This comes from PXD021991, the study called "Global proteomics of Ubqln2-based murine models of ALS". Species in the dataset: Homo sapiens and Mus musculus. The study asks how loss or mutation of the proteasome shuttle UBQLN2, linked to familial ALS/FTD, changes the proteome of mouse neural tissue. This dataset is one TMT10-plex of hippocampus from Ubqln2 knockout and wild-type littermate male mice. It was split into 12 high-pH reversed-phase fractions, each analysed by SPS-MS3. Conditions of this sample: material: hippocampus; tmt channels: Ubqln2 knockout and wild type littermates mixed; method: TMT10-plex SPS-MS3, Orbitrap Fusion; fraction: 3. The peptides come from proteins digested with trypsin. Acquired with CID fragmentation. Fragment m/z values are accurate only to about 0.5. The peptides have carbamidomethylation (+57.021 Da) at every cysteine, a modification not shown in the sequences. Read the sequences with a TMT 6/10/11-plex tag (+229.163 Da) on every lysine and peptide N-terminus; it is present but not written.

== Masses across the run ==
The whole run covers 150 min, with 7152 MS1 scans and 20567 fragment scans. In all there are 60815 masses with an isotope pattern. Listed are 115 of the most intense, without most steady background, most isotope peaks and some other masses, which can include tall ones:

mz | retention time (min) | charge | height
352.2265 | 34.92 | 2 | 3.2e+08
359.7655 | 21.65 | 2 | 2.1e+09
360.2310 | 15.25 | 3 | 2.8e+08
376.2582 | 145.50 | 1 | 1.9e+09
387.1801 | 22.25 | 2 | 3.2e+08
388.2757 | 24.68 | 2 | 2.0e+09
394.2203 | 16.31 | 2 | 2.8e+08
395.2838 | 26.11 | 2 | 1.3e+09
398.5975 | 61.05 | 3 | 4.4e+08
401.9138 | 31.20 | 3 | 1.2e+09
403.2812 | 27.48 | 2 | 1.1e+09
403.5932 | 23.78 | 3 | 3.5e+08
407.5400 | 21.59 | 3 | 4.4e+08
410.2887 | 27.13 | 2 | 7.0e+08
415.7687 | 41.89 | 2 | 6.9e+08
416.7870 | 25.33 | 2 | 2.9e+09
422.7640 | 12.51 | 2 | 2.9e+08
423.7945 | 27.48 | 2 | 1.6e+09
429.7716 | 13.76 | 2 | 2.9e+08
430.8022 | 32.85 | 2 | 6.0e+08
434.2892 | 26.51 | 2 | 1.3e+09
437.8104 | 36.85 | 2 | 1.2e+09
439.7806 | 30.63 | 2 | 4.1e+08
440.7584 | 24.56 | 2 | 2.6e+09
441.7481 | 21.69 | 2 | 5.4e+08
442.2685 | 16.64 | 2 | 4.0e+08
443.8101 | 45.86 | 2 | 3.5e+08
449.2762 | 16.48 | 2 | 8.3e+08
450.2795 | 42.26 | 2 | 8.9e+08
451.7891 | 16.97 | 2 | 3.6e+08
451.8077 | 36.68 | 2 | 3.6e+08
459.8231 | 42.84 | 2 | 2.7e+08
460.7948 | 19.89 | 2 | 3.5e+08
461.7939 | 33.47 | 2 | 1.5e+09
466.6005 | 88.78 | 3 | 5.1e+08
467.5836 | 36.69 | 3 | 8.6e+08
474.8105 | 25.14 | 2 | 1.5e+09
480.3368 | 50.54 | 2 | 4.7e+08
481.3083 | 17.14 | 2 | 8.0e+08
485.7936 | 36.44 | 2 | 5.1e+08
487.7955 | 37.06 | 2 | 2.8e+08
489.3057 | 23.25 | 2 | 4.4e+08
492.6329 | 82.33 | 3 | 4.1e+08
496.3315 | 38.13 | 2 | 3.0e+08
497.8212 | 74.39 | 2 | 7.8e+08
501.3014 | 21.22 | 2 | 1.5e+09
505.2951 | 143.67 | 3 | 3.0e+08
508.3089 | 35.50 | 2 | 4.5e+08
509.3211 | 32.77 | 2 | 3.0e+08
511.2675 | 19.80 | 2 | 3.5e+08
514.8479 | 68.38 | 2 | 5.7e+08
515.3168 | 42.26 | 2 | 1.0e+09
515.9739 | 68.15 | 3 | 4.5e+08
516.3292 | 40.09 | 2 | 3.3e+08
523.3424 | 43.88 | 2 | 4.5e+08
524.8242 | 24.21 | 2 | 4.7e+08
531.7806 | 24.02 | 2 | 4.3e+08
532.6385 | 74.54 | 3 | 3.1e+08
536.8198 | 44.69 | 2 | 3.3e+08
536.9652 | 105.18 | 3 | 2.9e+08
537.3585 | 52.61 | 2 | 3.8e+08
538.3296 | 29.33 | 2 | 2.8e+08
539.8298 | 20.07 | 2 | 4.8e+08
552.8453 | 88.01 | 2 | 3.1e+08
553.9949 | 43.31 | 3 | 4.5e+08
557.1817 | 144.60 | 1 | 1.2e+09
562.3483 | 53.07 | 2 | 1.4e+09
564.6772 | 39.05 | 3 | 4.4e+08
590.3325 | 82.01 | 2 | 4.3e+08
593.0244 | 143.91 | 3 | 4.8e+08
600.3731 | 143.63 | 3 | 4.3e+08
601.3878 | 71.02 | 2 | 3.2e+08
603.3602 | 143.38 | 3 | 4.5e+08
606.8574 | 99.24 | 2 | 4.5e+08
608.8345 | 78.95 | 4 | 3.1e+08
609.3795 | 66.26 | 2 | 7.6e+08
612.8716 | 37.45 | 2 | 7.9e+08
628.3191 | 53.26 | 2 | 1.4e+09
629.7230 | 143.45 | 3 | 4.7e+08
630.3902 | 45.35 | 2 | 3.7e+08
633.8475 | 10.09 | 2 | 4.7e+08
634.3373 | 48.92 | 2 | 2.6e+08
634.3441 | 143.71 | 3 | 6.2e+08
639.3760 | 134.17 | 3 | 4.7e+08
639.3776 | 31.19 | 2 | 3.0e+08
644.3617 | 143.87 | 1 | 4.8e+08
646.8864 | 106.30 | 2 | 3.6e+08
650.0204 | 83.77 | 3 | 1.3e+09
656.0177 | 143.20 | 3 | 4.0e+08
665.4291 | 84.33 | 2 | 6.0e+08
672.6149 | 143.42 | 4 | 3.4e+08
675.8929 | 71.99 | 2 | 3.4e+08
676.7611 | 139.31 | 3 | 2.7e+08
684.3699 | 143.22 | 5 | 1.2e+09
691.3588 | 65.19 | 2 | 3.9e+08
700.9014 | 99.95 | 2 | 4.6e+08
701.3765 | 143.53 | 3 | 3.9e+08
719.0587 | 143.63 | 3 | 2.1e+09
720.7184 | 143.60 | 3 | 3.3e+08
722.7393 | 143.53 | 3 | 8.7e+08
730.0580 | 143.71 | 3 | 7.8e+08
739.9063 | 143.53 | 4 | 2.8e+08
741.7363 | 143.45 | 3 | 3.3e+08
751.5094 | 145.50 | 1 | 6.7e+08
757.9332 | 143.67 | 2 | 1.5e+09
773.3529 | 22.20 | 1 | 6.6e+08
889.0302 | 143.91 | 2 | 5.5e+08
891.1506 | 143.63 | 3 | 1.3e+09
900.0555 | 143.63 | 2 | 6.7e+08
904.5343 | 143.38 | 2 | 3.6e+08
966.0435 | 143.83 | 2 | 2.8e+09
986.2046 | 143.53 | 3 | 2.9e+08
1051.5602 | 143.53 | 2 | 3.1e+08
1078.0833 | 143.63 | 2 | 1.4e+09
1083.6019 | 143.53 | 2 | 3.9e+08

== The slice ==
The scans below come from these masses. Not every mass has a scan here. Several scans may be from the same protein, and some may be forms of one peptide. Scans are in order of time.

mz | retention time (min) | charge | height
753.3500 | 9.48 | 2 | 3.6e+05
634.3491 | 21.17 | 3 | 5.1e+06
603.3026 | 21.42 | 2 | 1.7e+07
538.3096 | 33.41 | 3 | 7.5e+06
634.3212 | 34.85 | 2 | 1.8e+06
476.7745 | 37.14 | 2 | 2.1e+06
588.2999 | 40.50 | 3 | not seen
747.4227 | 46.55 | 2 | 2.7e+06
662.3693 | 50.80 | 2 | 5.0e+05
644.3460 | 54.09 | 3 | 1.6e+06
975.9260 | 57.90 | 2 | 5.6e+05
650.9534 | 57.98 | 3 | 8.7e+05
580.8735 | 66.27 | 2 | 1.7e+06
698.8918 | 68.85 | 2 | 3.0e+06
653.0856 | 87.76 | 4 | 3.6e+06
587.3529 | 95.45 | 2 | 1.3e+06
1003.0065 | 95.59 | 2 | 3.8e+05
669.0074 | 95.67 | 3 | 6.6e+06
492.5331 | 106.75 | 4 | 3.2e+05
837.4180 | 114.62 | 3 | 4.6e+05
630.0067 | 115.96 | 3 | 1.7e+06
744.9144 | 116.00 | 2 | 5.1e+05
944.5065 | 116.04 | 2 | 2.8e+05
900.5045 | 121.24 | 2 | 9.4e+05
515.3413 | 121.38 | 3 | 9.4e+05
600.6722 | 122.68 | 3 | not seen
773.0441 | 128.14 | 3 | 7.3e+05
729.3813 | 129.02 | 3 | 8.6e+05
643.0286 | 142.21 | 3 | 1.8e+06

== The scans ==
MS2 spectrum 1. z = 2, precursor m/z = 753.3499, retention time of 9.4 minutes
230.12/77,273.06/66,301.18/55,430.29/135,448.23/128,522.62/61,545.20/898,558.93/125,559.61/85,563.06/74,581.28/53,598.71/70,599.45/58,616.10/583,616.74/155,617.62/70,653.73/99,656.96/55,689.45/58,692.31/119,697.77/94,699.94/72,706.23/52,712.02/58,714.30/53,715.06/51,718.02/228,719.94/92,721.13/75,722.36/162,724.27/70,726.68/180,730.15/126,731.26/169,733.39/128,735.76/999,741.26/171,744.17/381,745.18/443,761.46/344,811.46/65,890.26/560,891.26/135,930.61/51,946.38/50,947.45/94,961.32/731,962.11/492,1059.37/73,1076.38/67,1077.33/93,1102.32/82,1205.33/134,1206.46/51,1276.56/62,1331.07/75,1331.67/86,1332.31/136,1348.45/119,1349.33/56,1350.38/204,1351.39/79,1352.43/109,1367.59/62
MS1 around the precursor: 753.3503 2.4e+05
Possible sequences:
#1 AEDSEEGPGTER | high
Protein: Protein phosphatase 1 regulatory subunit 3G (Ppp1r3g, Q9CW07)
Fragment ions:
273.06 → a1
301.18 → b1
430.29 → b2
545.20 → b3
558.93 → y5
616.10 → y6
733.39 → a5
744.17 → p-H2O++
745.18 → y7
761.46 → b5
890.26 → b6
891.26 → b6 iso1
947.45 → b7
961.32 → y9
1059.37 → y10-NH3
1076.38 → y10
1205.33 → y11
1206.46 → y11 iso1
1331.67 → b11

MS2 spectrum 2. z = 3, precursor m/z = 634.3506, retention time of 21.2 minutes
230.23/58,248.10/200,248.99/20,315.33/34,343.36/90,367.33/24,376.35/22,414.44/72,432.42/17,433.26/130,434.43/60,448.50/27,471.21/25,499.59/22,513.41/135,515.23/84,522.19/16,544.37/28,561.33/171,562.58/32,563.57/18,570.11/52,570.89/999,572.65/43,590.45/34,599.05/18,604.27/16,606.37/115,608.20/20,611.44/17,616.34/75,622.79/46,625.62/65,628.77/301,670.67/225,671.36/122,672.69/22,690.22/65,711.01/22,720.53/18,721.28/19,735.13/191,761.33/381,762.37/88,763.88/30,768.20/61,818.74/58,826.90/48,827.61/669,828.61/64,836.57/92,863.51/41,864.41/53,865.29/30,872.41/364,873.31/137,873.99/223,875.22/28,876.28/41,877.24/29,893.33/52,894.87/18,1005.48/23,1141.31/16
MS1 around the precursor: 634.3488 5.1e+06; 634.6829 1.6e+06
Possible sequences: no reliable match

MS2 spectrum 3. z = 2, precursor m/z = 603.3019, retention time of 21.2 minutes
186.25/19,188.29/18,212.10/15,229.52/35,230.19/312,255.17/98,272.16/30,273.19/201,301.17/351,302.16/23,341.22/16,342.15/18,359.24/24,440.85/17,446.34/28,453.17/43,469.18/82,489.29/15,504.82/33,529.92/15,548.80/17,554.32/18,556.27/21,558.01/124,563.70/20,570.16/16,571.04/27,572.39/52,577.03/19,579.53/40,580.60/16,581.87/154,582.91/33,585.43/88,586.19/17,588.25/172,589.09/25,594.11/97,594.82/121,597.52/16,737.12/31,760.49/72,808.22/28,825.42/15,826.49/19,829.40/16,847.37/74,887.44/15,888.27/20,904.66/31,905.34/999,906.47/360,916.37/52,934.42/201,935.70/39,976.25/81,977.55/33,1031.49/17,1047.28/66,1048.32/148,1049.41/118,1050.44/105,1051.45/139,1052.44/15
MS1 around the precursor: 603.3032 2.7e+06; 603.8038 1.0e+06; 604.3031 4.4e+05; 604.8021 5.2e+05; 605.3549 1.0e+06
Possible sequences:
#1 APAMCSSPR | high
Protein: Isoform 2 of Phospholipid phosphatase-related protein type 2 (Plppr2, Q8VCY8-2) (or a close relative)
Fragment ions:
255.17 → y2-NH3
272.16 → y2
273.19 → a1
301.17 → b1
359.24 → y3
446.34 → y4
453.17 → y8++
469.18 → b3
572.39 → a4
588.25 → y5-H2O
589.09 → y5-H2O iso1
594.11 → p-H2O++
760.49 → b5
808.22 → y7
847.37 → b6
905.34 → y8
906.47 → y8 iso1
916.37 → b7-H2O
934.42 → b7
1031.49 → b8

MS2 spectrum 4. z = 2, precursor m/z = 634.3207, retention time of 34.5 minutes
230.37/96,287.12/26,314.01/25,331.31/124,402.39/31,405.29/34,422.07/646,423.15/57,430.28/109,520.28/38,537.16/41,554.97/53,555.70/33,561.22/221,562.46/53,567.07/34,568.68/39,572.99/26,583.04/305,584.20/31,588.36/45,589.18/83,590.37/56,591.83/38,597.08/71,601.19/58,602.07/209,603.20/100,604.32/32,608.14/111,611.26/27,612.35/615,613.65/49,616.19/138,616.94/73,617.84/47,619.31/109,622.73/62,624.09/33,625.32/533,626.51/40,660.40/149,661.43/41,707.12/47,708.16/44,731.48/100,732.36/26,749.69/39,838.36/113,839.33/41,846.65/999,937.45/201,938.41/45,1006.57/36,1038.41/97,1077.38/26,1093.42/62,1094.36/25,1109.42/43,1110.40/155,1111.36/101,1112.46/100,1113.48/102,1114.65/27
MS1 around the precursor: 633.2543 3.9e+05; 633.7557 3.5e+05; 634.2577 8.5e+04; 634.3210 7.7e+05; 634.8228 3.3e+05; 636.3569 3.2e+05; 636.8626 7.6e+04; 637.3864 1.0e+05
Possible sequences:
#1 TVMVADCSR | high
Protein: F-box and WD-40 domain protein 5 (Fbxw5, A0A0A0MQH6)
Fragment ions:
331.31 → b1
402.39 → a2
422.07 → y3
423.15 → y3 iso1
430.28 → b2
520.28 → y4-NH3
537.16 → y4
561.22 → b3
608.14 → y5
625.32 → p-H2O++
660.40 → b4
661.43 → b4 iso1
731.48 → b5
732.36 → b5 iso1
838.36 → y7
839.33 → y7 iso1
846.65 → b6
937.45 → y8
938.41 → y8 iso1
1006.57 → b7
1093.42 → b8
1094.36 → b8 iso1

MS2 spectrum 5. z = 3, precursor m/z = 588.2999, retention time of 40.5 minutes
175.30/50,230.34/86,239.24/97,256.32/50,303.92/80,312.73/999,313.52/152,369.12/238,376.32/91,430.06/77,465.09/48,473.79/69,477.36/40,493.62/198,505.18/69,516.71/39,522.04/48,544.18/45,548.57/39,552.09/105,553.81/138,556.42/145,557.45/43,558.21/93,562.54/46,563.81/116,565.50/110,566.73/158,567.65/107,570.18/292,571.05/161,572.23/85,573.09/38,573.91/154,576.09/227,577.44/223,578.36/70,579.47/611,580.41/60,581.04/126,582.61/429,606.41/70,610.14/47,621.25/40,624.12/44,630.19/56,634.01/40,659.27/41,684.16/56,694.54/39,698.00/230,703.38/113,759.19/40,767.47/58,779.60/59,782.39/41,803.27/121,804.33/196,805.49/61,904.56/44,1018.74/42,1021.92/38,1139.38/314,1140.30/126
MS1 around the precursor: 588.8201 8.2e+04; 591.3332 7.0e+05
Possible sequences:
#1 QFTNSCGDVRPPR | high
Protein: Tau-tubulin kinase 2 (Ttbk2, Q3UVR3)
Fragment ions:
175.30 → y1
312.73 → y5++
369.12 → y3
477.36 → a2
505.18 → b2
570.18 → b8++ or y10-H2O++
579.47 → y10++
582.61 → p-H2O+++
698.00 → b10++
703.38 → y12++ or b4-NH3
1139.38 → b8
1140.30 → b8 iso1

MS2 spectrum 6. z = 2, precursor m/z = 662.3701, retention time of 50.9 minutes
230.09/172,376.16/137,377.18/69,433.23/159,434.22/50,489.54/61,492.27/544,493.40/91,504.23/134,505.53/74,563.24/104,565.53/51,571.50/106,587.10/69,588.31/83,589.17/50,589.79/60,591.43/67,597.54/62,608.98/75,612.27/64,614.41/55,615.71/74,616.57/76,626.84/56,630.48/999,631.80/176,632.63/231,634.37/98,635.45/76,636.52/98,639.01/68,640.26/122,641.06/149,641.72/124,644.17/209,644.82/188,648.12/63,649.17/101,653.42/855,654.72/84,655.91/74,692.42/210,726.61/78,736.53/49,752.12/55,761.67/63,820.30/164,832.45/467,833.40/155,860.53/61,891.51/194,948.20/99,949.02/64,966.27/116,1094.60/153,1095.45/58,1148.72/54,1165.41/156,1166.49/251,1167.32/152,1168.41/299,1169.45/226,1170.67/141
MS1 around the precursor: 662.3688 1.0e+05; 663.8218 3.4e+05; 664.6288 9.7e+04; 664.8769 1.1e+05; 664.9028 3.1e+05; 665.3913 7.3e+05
Possible sequences:
#1 FDAEQAGK | high
Protein: ATP-dependent RNA helicase DDX24 (Ddx24, Q9ESV0)
Fragment ions:
376.16 → y1
433.23 → y2
434.22 → y2 iso1
492.27 → b2
493.40 → b2 iso1
504.23 → y3
563.24 → b3
614.41 → y4-H2O
653.42 → p-H2O++
692.42 → b4
820.30 → b5
832.45 → y6
833.40 → y6 iso1
891.51 → b6

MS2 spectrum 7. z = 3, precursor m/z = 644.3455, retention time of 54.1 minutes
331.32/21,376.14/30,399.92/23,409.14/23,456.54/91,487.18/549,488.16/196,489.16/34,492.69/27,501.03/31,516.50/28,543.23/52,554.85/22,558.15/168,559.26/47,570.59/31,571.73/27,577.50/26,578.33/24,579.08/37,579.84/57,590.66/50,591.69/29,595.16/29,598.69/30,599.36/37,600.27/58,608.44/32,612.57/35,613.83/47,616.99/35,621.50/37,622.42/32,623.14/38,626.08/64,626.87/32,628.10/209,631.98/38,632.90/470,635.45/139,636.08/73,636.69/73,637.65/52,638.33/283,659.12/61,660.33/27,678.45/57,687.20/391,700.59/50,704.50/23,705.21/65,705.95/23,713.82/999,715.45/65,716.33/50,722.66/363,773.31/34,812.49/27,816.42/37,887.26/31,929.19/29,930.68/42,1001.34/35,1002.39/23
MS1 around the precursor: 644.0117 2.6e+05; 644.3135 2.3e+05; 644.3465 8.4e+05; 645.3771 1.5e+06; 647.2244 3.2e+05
Possible sequences:
#1 TPSTVTLNNNTAPTNR picked at isotope +1 | high
Protein: Kinase D-interacting substrate of 220 kDa (Kidins220, E9Q9B7)
Fragment ions:
487.18 → y4
488.16 → y4 iso1
558.15 → y5
559.26 → y5 iso1
638.33 → p-H2O+++
687.20 → b11++
715.45 → b5
722.66 → b12++
773.31 → y7
816.42 → b6
887.26 → y8
1001.34 → y9
1002.39 → y9 iso1

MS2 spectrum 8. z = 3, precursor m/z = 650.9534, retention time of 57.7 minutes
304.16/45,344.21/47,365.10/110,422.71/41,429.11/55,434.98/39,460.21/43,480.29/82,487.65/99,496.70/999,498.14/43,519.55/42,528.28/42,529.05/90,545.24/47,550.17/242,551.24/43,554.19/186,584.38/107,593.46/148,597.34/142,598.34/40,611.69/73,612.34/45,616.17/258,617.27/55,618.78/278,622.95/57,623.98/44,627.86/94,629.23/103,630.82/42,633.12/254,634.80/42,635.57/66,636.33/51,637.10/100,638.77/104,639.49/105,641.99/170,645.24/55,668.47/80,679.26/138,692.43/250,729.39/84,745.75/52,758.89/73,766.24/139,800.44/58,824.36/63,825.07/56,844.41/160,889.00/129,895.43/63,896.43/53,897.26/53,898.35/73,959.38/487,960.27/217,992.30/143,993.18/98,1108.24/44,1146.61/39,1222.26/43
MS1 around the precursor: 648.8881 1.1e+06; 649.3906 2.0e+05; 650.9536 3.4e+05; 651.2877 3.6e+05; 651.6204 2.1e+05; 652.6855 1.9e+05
Possible sequences:
#1 ADAELDDPESEDMER | high
Protein: Voltage-dependent calcium channel subunit alpha-2/delta-2 (Cacna2d2, Q6PHS9)
Fragment ions:
304.16 → y2
365.10 → b5++
480.29 → b7++
487.65 → y8-H2O++
496.70 → y8++
529.05 → b8++
550.17 → y4
551.24 → y4 iso1
554.19 → y9++
584.38 → b9-H2O++
593.46 → b9++
611.69 → y10++
616.17 → b4
617.27 → b4 iso1
627.86 → b10-H2O++
637.10 → b10++
679.26 → y5
692.43 → b11-H2O++
729.39 → b5
758.89 → b12++
766.24 → y6
824.36 → b13++
844.41 → b6
889.00 → b14++
895.43 → y7
959.38 → b7
960.27 → b7 iso1
992.30 → y8
993.18 → y8 iso1
1222.26 → y10

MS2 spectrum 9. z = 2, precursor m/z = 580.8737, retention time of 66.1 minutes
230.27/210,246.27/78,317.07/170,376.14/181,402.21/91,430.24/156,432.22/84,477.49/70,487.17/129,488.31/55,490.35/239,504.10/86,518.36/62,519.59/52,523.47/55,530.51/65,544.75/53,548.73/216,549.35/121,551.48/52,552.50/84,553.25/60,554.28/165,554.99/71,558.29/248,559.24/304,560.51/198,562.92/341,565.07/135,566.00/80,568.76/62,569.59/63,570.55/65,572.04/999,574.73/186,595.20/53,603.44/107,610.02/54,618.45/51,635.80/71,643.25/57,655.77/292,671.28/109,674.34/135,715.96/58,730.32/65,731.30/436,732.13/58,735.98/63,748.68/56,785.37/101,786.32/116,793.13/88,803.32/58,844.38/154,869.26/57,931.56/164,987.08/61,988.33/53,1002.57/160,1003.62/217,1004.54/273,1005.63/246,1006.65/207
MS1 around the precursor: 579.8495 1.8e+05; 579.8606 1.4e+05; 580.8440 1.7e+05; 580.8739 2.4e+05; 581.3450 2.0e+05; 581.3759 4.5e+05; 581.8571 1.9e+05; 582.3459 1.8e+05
Possible sequences:
#1 SIGALNK | low
#2 SLGAINK | low
I/L variants: identical fragment masses.
Protein: Small conductance calcium-activated potassium channel protein 2 (Kcnn2, P58390) (or a close relative)
Fragment ions (best match):
317.07 → b1
376.14 → y1
402.21 → a2
430.24 → b2
487.17 → b3
488.31 → b3 iso1
558.29 → b4
572.04 → p-H2O++
671.28 → b5
674.34 → y4
731.30 → y5
732.13 → y5 iso1
785.37 → b6
844.38 → y6

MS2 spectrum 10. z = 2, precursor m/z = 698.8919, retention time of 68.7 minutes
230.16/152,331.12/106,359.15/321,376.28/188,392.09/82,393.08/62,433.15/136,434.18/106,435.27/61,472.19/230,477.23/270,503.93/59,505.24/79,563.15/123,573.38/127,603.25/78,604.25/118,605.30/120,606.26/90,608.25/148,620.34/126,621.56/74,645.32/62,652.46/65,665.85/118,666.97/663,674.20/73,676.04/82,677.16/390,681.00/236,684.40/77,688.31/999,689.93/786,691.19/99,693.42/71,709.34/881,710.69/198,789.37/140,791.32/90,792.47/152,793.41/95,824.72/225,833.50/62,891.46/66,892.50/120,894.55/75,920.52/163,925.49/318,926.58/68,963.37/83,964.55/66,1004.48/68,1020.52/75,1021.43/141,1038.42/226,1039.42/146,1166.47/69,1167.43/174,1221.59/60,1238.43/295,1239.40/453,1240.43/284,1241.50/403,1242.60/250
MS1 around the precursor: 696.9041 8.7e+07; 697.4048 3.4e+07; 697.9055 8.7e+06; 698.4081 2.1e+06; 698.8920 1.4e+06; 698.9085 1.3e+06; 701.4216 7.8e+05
Possible sequences:
#1 ELTDTMTK | high
Protein: Rho guanine nucleotide exchange factor 26 (Arhgef26, D3YYY8)
Fragment ions:
331.12 → a1
359.15 → b1
376.28 → y1
472.19 → b2
477.23 → y2
573.38 → b3
608.25 → y3
688.31 → b4
689.93 → p-H2O++
709.34 → y4
789.37 → b5
920.52 → b6
925.49 → y6
926.58 → y6 iso1
1020.52 → y7-H2O
1021.43 → b7
1038.42 → y7
1039.42 → y7 iso1

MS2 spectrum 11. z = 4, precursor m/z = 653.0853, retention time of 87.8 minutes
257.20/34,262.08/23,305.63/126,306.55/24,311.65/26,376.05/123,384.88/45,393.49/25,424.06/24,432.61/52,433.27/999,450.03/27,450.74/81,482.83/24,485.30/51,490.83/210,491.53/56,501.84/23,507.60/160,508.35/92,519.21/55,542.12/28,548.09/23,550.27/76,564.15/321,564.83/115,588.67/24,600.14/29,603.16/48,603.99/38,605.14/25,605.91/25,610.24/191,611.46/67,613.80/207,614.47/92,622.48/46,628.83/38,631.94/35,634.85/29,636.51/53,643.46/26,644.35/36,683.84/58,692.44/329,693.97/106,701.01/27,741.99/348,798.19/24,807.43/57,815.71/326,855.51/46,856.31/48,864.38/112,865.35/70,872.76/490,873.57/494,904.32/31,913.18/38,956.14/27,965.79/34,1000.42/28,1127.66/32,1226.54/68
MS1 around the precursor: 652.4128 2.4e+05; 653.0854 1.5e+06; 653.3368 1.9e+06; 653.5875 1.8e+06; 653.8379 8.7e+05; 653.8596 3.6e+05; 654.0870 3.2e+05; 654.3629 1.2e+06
Possible sequences:
#1 ALAHYDNIVCQDDPSAPHK | high
Protein: Chondroitin sulfate proteoglycan 5 (Cspg5, Q71M36)
Fragment ions:
305.63 → y3++
376.05 → y1
433.27 → y6++
450.74 → b6++
485.30 → b3
490.83 → y7++
507.60 → b7++
564.15 → b8++
610.24 → y3
613.80 → b9++
692.44 → y10++
693.97 → b10++
741.99 → y11++
798.19 → y12++
815.71 → b12++
855.51 → y13++
864.38 → b13-NH3++ or b13-H2O++
872.76 → b13++
1000.42 → b16++
1127.66 → b8
1226.54 → b9

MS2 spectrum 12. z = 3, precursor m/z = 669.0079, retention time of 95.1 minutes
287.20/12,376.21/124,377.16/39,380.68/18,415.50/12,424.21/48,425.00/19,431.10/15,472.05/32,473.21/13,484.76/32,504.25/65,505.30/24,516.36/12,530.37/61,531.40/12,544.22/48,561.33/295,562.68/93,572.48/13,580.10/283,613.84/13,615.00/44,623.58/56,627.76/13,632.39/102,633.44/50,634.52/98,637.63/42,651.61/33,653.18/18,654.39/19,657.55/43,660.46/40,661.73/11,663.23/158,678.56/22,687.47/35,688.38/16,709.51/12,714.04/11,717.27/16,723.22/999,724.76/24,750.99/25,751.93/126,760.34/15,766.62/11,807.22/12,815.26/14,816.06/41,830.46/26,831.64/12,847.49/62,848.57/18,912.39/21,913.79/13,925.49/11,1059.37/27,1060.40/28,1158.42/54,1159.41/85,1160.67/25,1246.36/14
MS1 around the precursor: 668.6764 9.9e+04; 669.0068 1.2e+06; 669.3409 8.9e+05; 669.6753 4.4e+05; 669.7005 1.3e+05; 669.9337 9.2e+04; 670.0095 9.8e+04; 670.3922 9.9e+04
Possible sequences:
#1 TFCNCFVSQAGQK | high
Protein: Phospholipase A-2-activating protein (Plaa, P27612)
Fragment ions:
376.21 → y1
377.16 → y1 iso1
424.21 → y6++
504.25 → y2
505.30 → y2 iso1
530.37 → b6++
544.22 → y3-NH3
561.33 → y3
580.10 → b7++
632.39 → y4
633.44 → y4 iso1
663.23 → p-H2O+++
687.47 → b9++
723.22 → b10++
830.46 → y6-NH3
831.64 → y6-NH3 iso1
847.49 → y6
848.57 → y6 iso1
912.39 → b5
1059.37 → b6
1158.42 → b7

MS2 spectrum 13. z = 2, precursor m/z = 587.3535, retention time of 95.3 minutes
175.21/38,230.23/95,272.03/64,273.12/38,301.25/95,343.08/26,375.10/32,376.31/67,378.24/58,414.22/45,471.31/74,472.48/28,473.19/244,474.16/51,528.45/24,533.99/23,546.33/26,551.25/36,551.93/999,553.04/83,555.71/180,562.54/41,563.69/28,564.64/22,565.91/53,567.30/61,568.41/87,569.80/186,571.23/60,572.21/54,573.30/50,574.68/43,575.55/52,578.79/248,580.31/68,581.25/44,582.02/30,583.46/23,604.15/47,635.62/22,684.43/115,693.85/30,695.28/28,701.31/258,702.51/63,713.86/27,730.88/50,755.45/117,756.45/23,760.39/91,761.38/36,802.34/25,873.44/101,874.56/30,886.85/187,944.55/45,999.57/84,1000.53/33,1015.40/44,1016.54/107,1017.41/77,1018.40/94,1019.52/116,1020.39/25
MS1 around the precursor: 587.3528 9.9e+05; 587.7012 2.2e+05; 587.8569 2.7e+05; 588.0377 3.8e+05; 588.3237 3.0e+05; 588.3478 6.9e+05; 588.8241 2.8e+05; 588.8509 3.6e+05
Possible sequences:
#1 ALGVNAMLR | high
Protein: Cellular retinoic acid-binding protein 1 (Crabp1, P62965)
Fragment ions:
175.21 → y1
301.25 → b1
414.22 → b2
471.31 → b3
472.48 → b3 iso1
473.19 → y4-NH3
474.16 → y4-NH3 iso1
684.43 → b5
755.45 → b6
756.45 → b6 iso1
760.39 → y7
761.38 → y7 iso1
873.44 → y8
874.56 → y8 iso1
999.57 → b8
1000.53 → b8 iso1

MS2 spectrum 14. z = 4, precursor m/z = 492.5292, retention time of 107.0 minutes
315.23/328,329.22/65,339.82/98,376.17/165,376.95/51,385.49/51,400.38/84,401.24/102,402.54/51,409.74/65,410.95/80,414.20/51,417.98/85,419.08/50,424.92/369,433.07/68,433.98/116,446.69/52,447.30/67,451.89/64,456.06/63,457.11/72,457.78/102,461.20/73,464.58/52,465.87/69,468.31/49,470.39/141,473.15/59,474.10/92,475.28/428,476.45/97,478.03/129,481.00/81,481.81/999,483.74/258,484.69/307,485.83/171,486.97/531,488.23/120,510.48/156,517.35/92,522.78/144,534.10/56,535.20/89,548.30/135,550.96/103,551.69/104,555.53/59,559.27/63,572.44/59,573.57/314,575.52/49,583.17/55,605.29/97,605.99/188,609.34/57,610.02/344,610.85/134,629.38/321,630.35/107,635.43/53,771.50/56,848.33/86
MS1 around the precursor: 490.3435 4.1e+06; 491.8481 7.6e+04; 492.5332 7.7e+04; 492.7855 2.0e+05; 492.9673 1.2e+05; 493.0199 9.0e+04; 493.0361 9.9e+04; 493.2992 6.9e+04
Possible sequences: unassigned

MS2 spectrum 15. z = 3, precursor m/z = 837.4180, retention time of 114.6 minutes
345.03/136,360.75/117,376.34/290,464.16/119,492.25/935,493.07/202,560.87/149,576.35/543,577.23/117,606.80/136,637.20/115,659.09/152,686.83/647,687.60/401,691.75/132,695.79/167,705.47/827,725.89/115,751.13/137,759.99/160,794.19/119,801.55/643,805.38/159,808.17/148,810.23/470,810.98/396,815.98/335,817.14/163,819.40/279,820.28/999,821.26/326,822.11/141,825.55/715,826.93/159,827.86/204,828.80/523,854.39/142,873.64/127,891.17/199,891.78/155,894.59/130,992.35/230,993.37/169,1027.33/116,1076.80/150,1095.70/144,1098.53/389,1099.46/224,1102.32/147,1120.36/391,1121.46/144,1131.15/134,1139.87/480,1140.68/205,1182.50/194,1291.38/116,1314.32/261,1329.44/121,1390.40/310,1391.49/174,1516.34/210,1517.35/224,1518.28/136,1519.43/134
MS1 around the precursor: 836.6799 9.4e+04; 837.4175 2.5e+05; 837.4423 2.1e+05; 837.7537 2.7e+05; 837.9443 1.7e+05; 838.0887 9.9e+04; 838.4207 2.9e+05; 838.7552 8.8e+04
Possible sequences:
#1 YVPGTSGPSN[+0.9840]TVQTADPFTGAGR | medium
Protein: Phospholipase A-2-activating protein (Plaa, P27612), if the peptide is right
Fragment ions:
464.16 → a2
492.25 → b2
493.07 → b2 iso1
560.87 → y11++
637.20 → b11-H2O++
686.83 → b12-H2O++
695.79 → b12++
705.47 → y7
759.99 → b13++
801.55 → b14-H2O++ or y16-H2O++
810.23 → y16++ or b14++
820.28 → y8
821.26 → y8 iso1
891.17 → y9 or b7
894.59 → b16-H2O++
992.35 → y10
993.37 → y10 iso1
1095.70 → b20-H2O++
1120.36 → y11
1121.46 → y11 iso1
1131.15 → b21-H2O++
1139.87 → b21++
1291.38 → b11
1390.40 → b12
1391.49 → b12 iso1

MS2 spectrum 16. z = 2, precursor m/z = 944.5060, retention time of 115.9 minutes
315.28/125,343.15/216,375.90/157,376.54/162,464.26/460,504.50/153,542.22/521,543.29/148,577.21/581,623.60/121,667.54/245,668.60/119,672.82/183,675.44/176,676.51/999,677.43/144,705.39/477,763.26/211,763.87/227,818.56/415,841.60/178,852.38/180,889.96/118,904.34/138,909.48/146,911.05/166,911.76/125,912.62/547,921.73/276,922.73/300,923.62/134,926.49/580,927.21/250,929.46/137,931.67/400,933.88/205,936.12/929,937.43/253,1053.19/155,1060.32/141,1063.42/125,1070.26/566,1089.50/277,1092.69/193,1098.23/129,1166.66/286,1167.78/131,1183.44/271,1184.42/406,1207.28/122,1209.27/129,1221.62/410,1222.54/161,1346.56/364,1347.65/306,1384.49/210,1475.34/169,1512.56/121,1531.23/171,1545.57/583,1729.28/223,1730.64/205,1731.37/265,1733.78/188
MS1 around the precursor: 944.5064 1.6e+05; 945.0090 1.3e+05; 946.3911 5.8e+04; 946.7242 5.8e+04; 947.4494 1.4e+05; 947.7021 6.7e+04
Possible sequences:
#1 LAQYLCNEYQK | high
Protein: Carboxypeptidase E (Cpe, Q00493)
Fragment ions:
315.28 → a1
343.15 → b1
542.22 → b3
543.29 → b3 iso1
667.54 → y3
668.60 → y3 iso1
705.39 → b4
818.56 → b5
1070.26 → y6
1092.69 → b7
1183.44 → y7
1221.62 → b8
1222.54 → b8 iso1
1346.56 → y8
1347.65 → y8 iso1
1384.49 → b9
1512.56 → b10
1545.57 → y10

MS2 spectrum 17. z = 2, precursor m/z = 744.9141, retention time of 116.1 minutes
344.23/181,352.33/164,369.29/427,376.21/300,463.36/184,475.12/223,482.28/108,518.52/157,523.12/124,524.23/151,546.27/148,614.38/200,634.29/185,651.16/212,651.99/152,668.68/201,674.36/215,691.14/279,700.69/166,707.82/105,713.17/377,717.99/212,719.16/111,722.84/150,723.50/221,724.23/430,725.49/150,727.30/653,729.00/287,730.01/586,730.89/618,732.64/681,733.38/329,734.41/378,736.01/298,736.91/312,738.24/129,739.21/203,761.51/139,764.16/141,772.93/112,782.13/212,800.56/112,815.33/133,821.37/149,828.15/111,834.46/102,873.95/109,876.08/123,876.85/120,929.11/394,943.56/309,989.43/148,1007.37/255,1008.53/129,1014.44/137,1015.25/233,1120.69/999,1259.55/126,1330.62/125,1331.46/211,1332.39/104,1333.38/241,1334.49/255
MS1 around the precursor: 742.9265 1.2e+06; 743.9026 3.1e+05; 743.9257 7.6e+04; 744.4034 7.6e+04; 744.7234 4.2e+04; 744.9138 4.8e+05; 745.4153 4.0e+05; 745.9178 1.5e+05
Possible sequences:
#1 NMAQFSVLPPR | high
Protein: S-methyl-5'-thioadenosine phosphorylase (Mtap, Q9CQ65)
Fragment ions:
344.23 → b1
369.29 → y3
475.12 → b2
482.28 → y4
546.27 → b3
674.36 → b4
736.01 → p-H2O++
815.33 → y7
821.37 → b5
943.56 → y8
989.43 → b7-H2O
1007.37 → b7
1008.53 → b7 iso1
1014.44 → y9
1120.69 → b8

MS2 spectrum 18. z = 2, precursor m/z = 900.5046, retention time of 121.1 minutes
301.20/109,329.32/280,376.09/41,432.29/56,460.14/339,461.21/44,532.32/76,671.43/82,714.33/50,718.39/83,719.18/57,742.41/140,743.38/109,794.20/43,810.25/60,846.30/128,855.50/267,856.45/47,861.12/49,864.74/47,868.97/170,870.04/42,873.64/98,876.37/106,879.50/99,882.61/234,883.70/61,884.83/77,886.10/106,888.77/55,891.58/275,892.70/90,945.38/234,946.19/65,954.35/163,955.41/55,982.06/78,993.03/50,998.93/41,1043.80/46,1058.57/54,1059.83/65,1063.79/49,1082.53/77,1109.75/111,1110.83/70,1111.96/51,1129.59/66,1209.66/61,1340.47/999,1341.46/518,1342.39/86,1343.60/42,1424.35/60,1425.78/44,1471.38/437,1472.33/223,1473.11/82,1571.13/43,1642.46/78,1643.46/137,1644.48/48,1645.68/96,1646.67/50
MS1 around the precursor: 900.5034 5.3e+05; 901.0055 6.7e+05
Possible sequences:
#1 VMPNAIVQSVGVSGGR | high
Protein: Apoptosis-inducing factor 1, mitochondrial (Aifm1, Q9Z0X1)
Fragment ions:
301.20 → a1
329.32 → b1
376.09 → y4
432.29 → a2
460.14 → b2
461.21 → b2 iso1
532.32 → y6
671.43 → b4
714.33 → a5
718.39 → y8
742.41 → b5
846.30 → y9
855.50 → b6
856.45 → b6 iso1
891.58 → p-H2O++
945.38 → y10
946.19 → y10 iso1
954.35 → b7
955.41 → b7 iso1
1058.57 → y11
1082.53 → b8
1129.59 → y12
1340.47 → y14
1341.46 → y14 iso1
1471.38 → y15
1472.33 → y15 iso1

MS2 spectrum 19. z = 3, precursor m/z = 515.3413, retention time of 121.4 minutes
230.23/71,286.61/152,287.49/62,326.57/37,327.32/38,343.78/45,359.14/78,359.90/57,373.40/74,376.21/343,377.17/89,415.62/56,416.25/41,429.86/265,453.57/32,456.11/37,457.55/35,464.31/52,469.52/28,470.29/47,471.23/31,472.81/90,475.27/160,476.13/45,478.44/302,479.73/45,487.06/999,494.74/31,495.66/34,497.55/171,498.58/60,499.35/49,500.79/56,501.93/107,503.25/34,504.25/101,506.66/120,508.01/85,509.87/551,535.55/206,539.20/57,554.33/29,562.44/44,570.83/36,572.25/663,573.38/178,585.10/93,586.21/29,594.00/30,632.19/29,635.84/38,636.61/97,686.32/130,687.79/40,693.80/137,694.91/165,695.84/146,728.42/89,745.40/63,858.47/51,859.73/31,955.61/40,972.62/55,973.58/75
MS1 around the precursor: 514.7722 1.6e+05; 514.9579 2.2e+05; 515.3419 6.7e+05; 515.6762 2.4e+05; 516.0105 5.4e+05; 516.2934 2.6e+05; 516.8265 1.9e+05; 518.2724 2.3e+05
Possible sequences:
#1 RFLVLNPVK | high
Protein: MAP/microtubule affinity-regulating kinase 3 (Mark3, Q03141)
Fragment ions:
286.61 → y3++
343.78 → y4++
373.40 → b4++
376.21 → y1
377.17 → y1 iso1
429.86 → b5++
475.27 → y2
476.13 → y2 iso1
487.06 → b6++
506.66 → y7++
535.55 → b7++
554.33 → y3-H2O
572.25 → y3
573.38 → y3 iso1
585.10 → b8++
686.32 → y4
728.42 → b4-NH3
745.40 → b4
858.47 → b5
972.62 → b6

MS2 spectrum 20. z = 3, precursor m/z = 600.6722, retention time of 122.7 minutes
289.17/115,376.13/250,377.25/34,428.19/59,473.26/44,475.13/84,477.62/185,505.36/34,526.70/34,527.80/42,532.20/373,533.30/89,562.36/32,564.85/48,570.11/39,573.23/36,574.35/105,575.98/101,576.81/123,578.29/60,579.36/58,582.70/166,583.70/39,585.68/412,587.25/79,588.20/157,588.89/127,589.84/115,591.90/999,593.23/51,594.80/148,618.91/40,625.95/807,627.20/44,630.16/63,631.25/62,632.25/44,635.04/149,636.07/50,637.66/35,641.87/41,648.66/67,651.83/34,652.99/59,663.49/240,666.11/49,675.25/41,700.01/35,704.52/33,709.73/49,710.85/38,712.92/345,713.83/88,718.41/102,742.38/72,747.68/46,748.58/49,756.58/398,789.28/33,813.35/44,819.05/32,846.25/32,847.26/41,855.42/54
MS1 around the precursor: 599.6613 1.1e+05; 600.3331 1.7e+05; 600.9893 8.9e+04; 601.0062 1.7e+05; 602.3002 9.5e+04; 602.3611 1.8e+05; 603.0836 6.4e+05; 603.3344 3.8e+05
The same neutral mass as scan 18, in a different charge state, but 2 min later. Recurring here: that scan's b5, b6, y4, y6 and y8.
Possible sequences:
#1 VMPNAIVQSVGVSGGR | fairly high
Protein: Apoptosis-inducing factor 1, mitochondrial (Aifm1, Q9Z0X1)
Fragment ions:
289.17 → y3
376.13 → y4
377.25 → y4 iso1
473.26 → y10++
475.13 → y5
532.20 → y6
533.30 → y6 iso1
585.68 → b9++
594.80 → p-H2O+++
625.95 → b10-H2O++
635.04 → b10++
663.49 → b11++
712.92 → b12++
718.41 → y8
742.38 → b5
756.58 → b13++
855.42 → b6

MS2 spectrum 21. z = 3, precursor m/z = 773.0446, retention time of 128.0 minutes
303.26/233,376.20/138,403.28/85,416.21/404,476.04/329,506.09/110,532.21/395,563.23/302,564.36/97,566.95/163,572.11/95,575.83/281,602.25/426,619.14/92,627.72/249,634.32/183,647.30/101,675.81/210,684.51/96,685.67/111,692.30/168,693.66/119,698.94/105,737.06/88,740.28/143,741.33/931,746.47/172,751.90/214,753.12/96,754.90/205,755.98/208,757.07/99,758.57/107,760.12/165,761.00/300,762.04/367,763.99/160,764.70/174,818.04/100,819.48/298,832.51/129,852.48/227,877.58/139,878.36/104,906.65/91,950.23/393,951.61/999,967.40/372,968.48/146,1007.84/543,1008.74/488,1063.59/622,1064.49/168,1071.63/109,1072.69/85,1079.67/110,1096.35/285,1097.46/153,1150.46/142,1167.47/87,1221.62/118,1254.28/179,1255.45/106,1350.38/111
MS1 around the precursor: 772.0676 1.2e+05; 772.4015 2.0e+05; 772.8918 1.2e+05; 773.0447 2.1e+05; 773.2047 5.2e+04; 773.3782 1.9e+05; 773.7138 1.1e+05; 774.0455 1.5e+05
Possible sequences:
#1 YLQGQMISAEDCEFIQR | high
Protein: V-type proton ATPase subunit H (Atp6v1h, Q8BVE3)
Fragment ions:
303.26 → y2
416.21 → y3
506.09 → b2
563.23 → y4
564.36 → y4 iso1
566.95 → b8-H2O++
602.25 → b9-H2O++
627.72 → y10++
634.32 → b3
684.51 → y11++
692.30 → y5
819.48 → b5
852.48 → y6
906.65 → y15++
950.23 → b6 or y7-NH3
951.61 → b14++
967.40 → y7
968.48 → y7 iso1
1007.84 → b15++
1063.59 → b7
1064.49 → b7 iso1
1096.35 → y8
1097.46 → y8 iso1
1150.46 → b8 or y9-NH3
1167.47 → y9
1221.62 → b9

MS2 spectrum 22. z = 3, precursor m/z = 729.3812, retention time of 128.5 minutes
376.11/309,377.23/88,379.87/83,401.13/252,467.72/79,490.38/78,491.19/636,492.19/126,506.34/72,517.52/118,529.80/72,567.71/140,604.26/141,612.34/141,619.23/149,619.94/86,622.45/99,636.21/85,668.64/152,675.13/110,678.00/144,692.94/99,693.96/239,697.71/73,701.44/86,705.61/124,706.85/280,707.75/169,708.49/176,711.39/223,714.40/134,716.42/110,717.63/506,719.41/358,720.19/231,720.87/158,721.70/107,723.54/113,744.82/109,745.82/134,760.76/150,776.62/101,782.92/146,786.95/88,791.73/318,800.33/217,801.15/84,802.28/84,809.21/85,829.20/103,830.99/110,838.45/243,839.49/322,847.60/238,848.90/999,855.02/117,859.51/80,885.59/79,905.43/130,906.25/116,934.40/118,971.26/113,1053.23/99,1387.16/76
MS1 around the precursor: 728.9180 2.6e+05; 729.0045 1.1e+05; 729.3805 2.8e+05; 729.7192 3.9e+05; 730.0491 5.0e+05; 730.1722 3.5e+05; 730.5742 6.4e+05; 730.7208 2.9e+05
Possible sequences:
#1 SSITSAASSMDSLDIDK | high
Protein: Ras association (RalGDS/AF-6) and pleckstrin homology domains 1 (Raph1, F2Z3U3)
Fragment ions:
376.11 → y1 or a2
467.72 → b8++
491.19 → y2
492.19 → y2 iso1
567.71 → b10-H2O++
604.26 → y3
678.00 → b12++
719.41 → y4
723.54 → p-H2O+++
782.92 → b14-H2O++
791.73 → b14++
839.49 → b15-H2O++
848.90 → b15++
934.40 → b8

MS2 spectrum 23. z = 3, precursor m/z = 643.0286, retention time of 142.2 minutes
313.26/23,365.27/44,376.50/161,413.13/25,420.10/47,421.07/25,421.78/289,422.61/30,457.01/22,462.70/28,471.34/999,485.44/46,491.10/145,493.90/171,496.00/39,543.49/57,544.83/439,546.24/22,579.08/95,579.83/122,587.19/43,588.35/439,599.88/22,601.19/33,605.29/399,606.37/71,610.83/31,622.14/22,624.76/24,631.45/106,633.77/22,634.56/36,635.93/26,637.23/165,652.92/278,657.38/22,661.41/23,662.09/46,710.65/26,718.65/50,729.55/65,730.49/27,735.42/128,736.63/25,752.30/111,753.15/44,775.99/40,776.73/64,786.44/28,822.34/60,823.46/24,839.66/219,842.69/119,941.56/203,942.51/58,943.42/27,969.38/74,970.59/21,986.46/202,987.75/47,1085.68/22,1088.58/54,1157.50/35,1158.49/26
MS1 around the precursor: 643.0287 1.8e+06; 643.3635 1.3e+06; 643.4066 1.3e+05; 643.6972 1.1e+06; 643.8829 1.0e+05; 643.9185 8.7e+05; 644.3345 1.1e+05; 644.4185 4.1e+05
Possible sequences:
#1 SVGQQLVFSFNDK | high
Protein: Vesicle-fusing ATPase (Nsf, P46460)
Fragment ions:
376.50 → y1 or y4++
421.78 → b6++
471.34 → b7++
491.10 → y2
493.90 → y6++
543.49 → y7++
544.83 → b8++
579.83 → b9-H2O++ or b9-NH3++
588.35 → b9++
599.88 → y8++
605.29 → y3
606.37 → y3 iso1
637.23 → p-H2O+++
652.92 → b10-H2O++
729.55 → b5
730.49 → b5 iso1
735.42 → y4-NH3
752.30 → y4
753.15 → y4 iso1
839.66 → y5
842.69 → b6
941.56 → b7
942.51 → b7 iso1
986.46 → y6
1085.68 → y7
1088.58 → b8

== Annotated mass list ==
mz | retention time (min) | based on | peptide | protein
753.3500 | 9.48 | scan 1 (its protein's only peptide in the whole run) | AEDSEEGPGTER | Ppp1r3g (rests on one peptide)
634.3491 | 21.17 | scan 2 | unassigned | -
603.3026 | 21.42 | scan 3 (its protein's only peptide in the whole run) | APAMCSSPR | Plppr2 (or a close relative) (rests on one peptide)
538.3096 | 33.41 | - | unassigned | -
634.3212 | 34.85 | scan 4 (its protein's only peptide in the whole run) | TVMVADCSR | Fbxw5 (rests on one peptide)
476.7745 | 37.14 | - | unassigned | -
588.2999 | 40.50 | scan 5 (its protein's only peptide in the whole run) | QFTNSCGDVRPPR | Ttbk2 (rests on one peptide)
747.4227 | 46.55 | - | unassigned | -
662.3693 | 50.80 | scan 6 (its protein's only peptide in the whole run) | FDAEQAGK | Ddx24 (rests on one peptide)
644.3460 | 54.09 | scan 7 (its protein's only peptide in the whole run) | TPSTVTLNNNTAPTNR picked at isotope +1 | Kidins220 (rests on one peptide)
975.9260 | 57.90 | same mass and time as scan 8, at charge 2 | ADAELDDPESEDMER | Cacna2d2
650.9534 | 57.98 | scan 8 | ADAELDDPESEDMER | Cacna2d2
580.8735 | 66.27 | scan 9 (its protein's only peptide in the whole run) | SIGALNK (I or L uncertain) | Kcnn2 (or a close relative) (rests on one peptide)
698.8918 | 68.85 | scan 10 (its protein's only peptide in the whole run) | ELTDTMTK | Arhgef26 (rests on one peptide)
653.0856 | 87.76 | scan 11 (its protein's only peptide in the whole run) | ALAHYDNIVCQDDPSAPHK | Cspg5 (rests on one peptide)
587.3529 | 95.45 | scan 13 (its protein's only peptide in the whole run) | ALGVNAMLR | Crabp1 (rests on one peptide)
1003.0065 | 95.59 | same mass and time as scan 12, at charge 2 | TFCNCFVSQAGQK | Plaa
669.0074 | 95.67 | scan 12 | TFCNCFVSQAGQK | Plaa
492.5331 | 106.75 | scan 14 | unassigned | -
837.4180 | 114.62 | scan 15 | YVPGTSGPSN[+0.9840]TVQTADPFTGAGR (uncertain) | Plaa, if the peptide is right
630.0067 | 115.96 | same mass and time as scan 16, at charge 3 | LAQYLCNEYQK | Cpe
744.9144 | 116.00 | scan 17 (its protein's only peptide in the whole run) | NMAQFSVLPPR | Mtap (rests on one peptide)
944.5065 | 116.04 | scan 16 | LAQYLCNEYQK | Cpe
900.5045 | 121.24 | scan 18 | VMPNAIVQSVGVSGGR | Aifm1
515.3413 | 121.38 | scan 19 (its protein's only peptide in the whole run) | RFLVLNPVK | Mark3 (rests on one peptide)
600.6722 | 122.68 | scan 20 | VMPNAIVQSVGVSGGR | Aifm1
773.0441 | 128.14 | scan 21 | YLQGQMISAEDCEFIQR | Atp6v1h
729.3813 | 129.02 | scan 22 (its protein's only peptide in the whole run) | SSITSAASSMDSLDIDK | Raph1 (rests on one peptide)
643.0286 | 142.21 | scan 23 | SVGQQLVFSFNDK | Nsf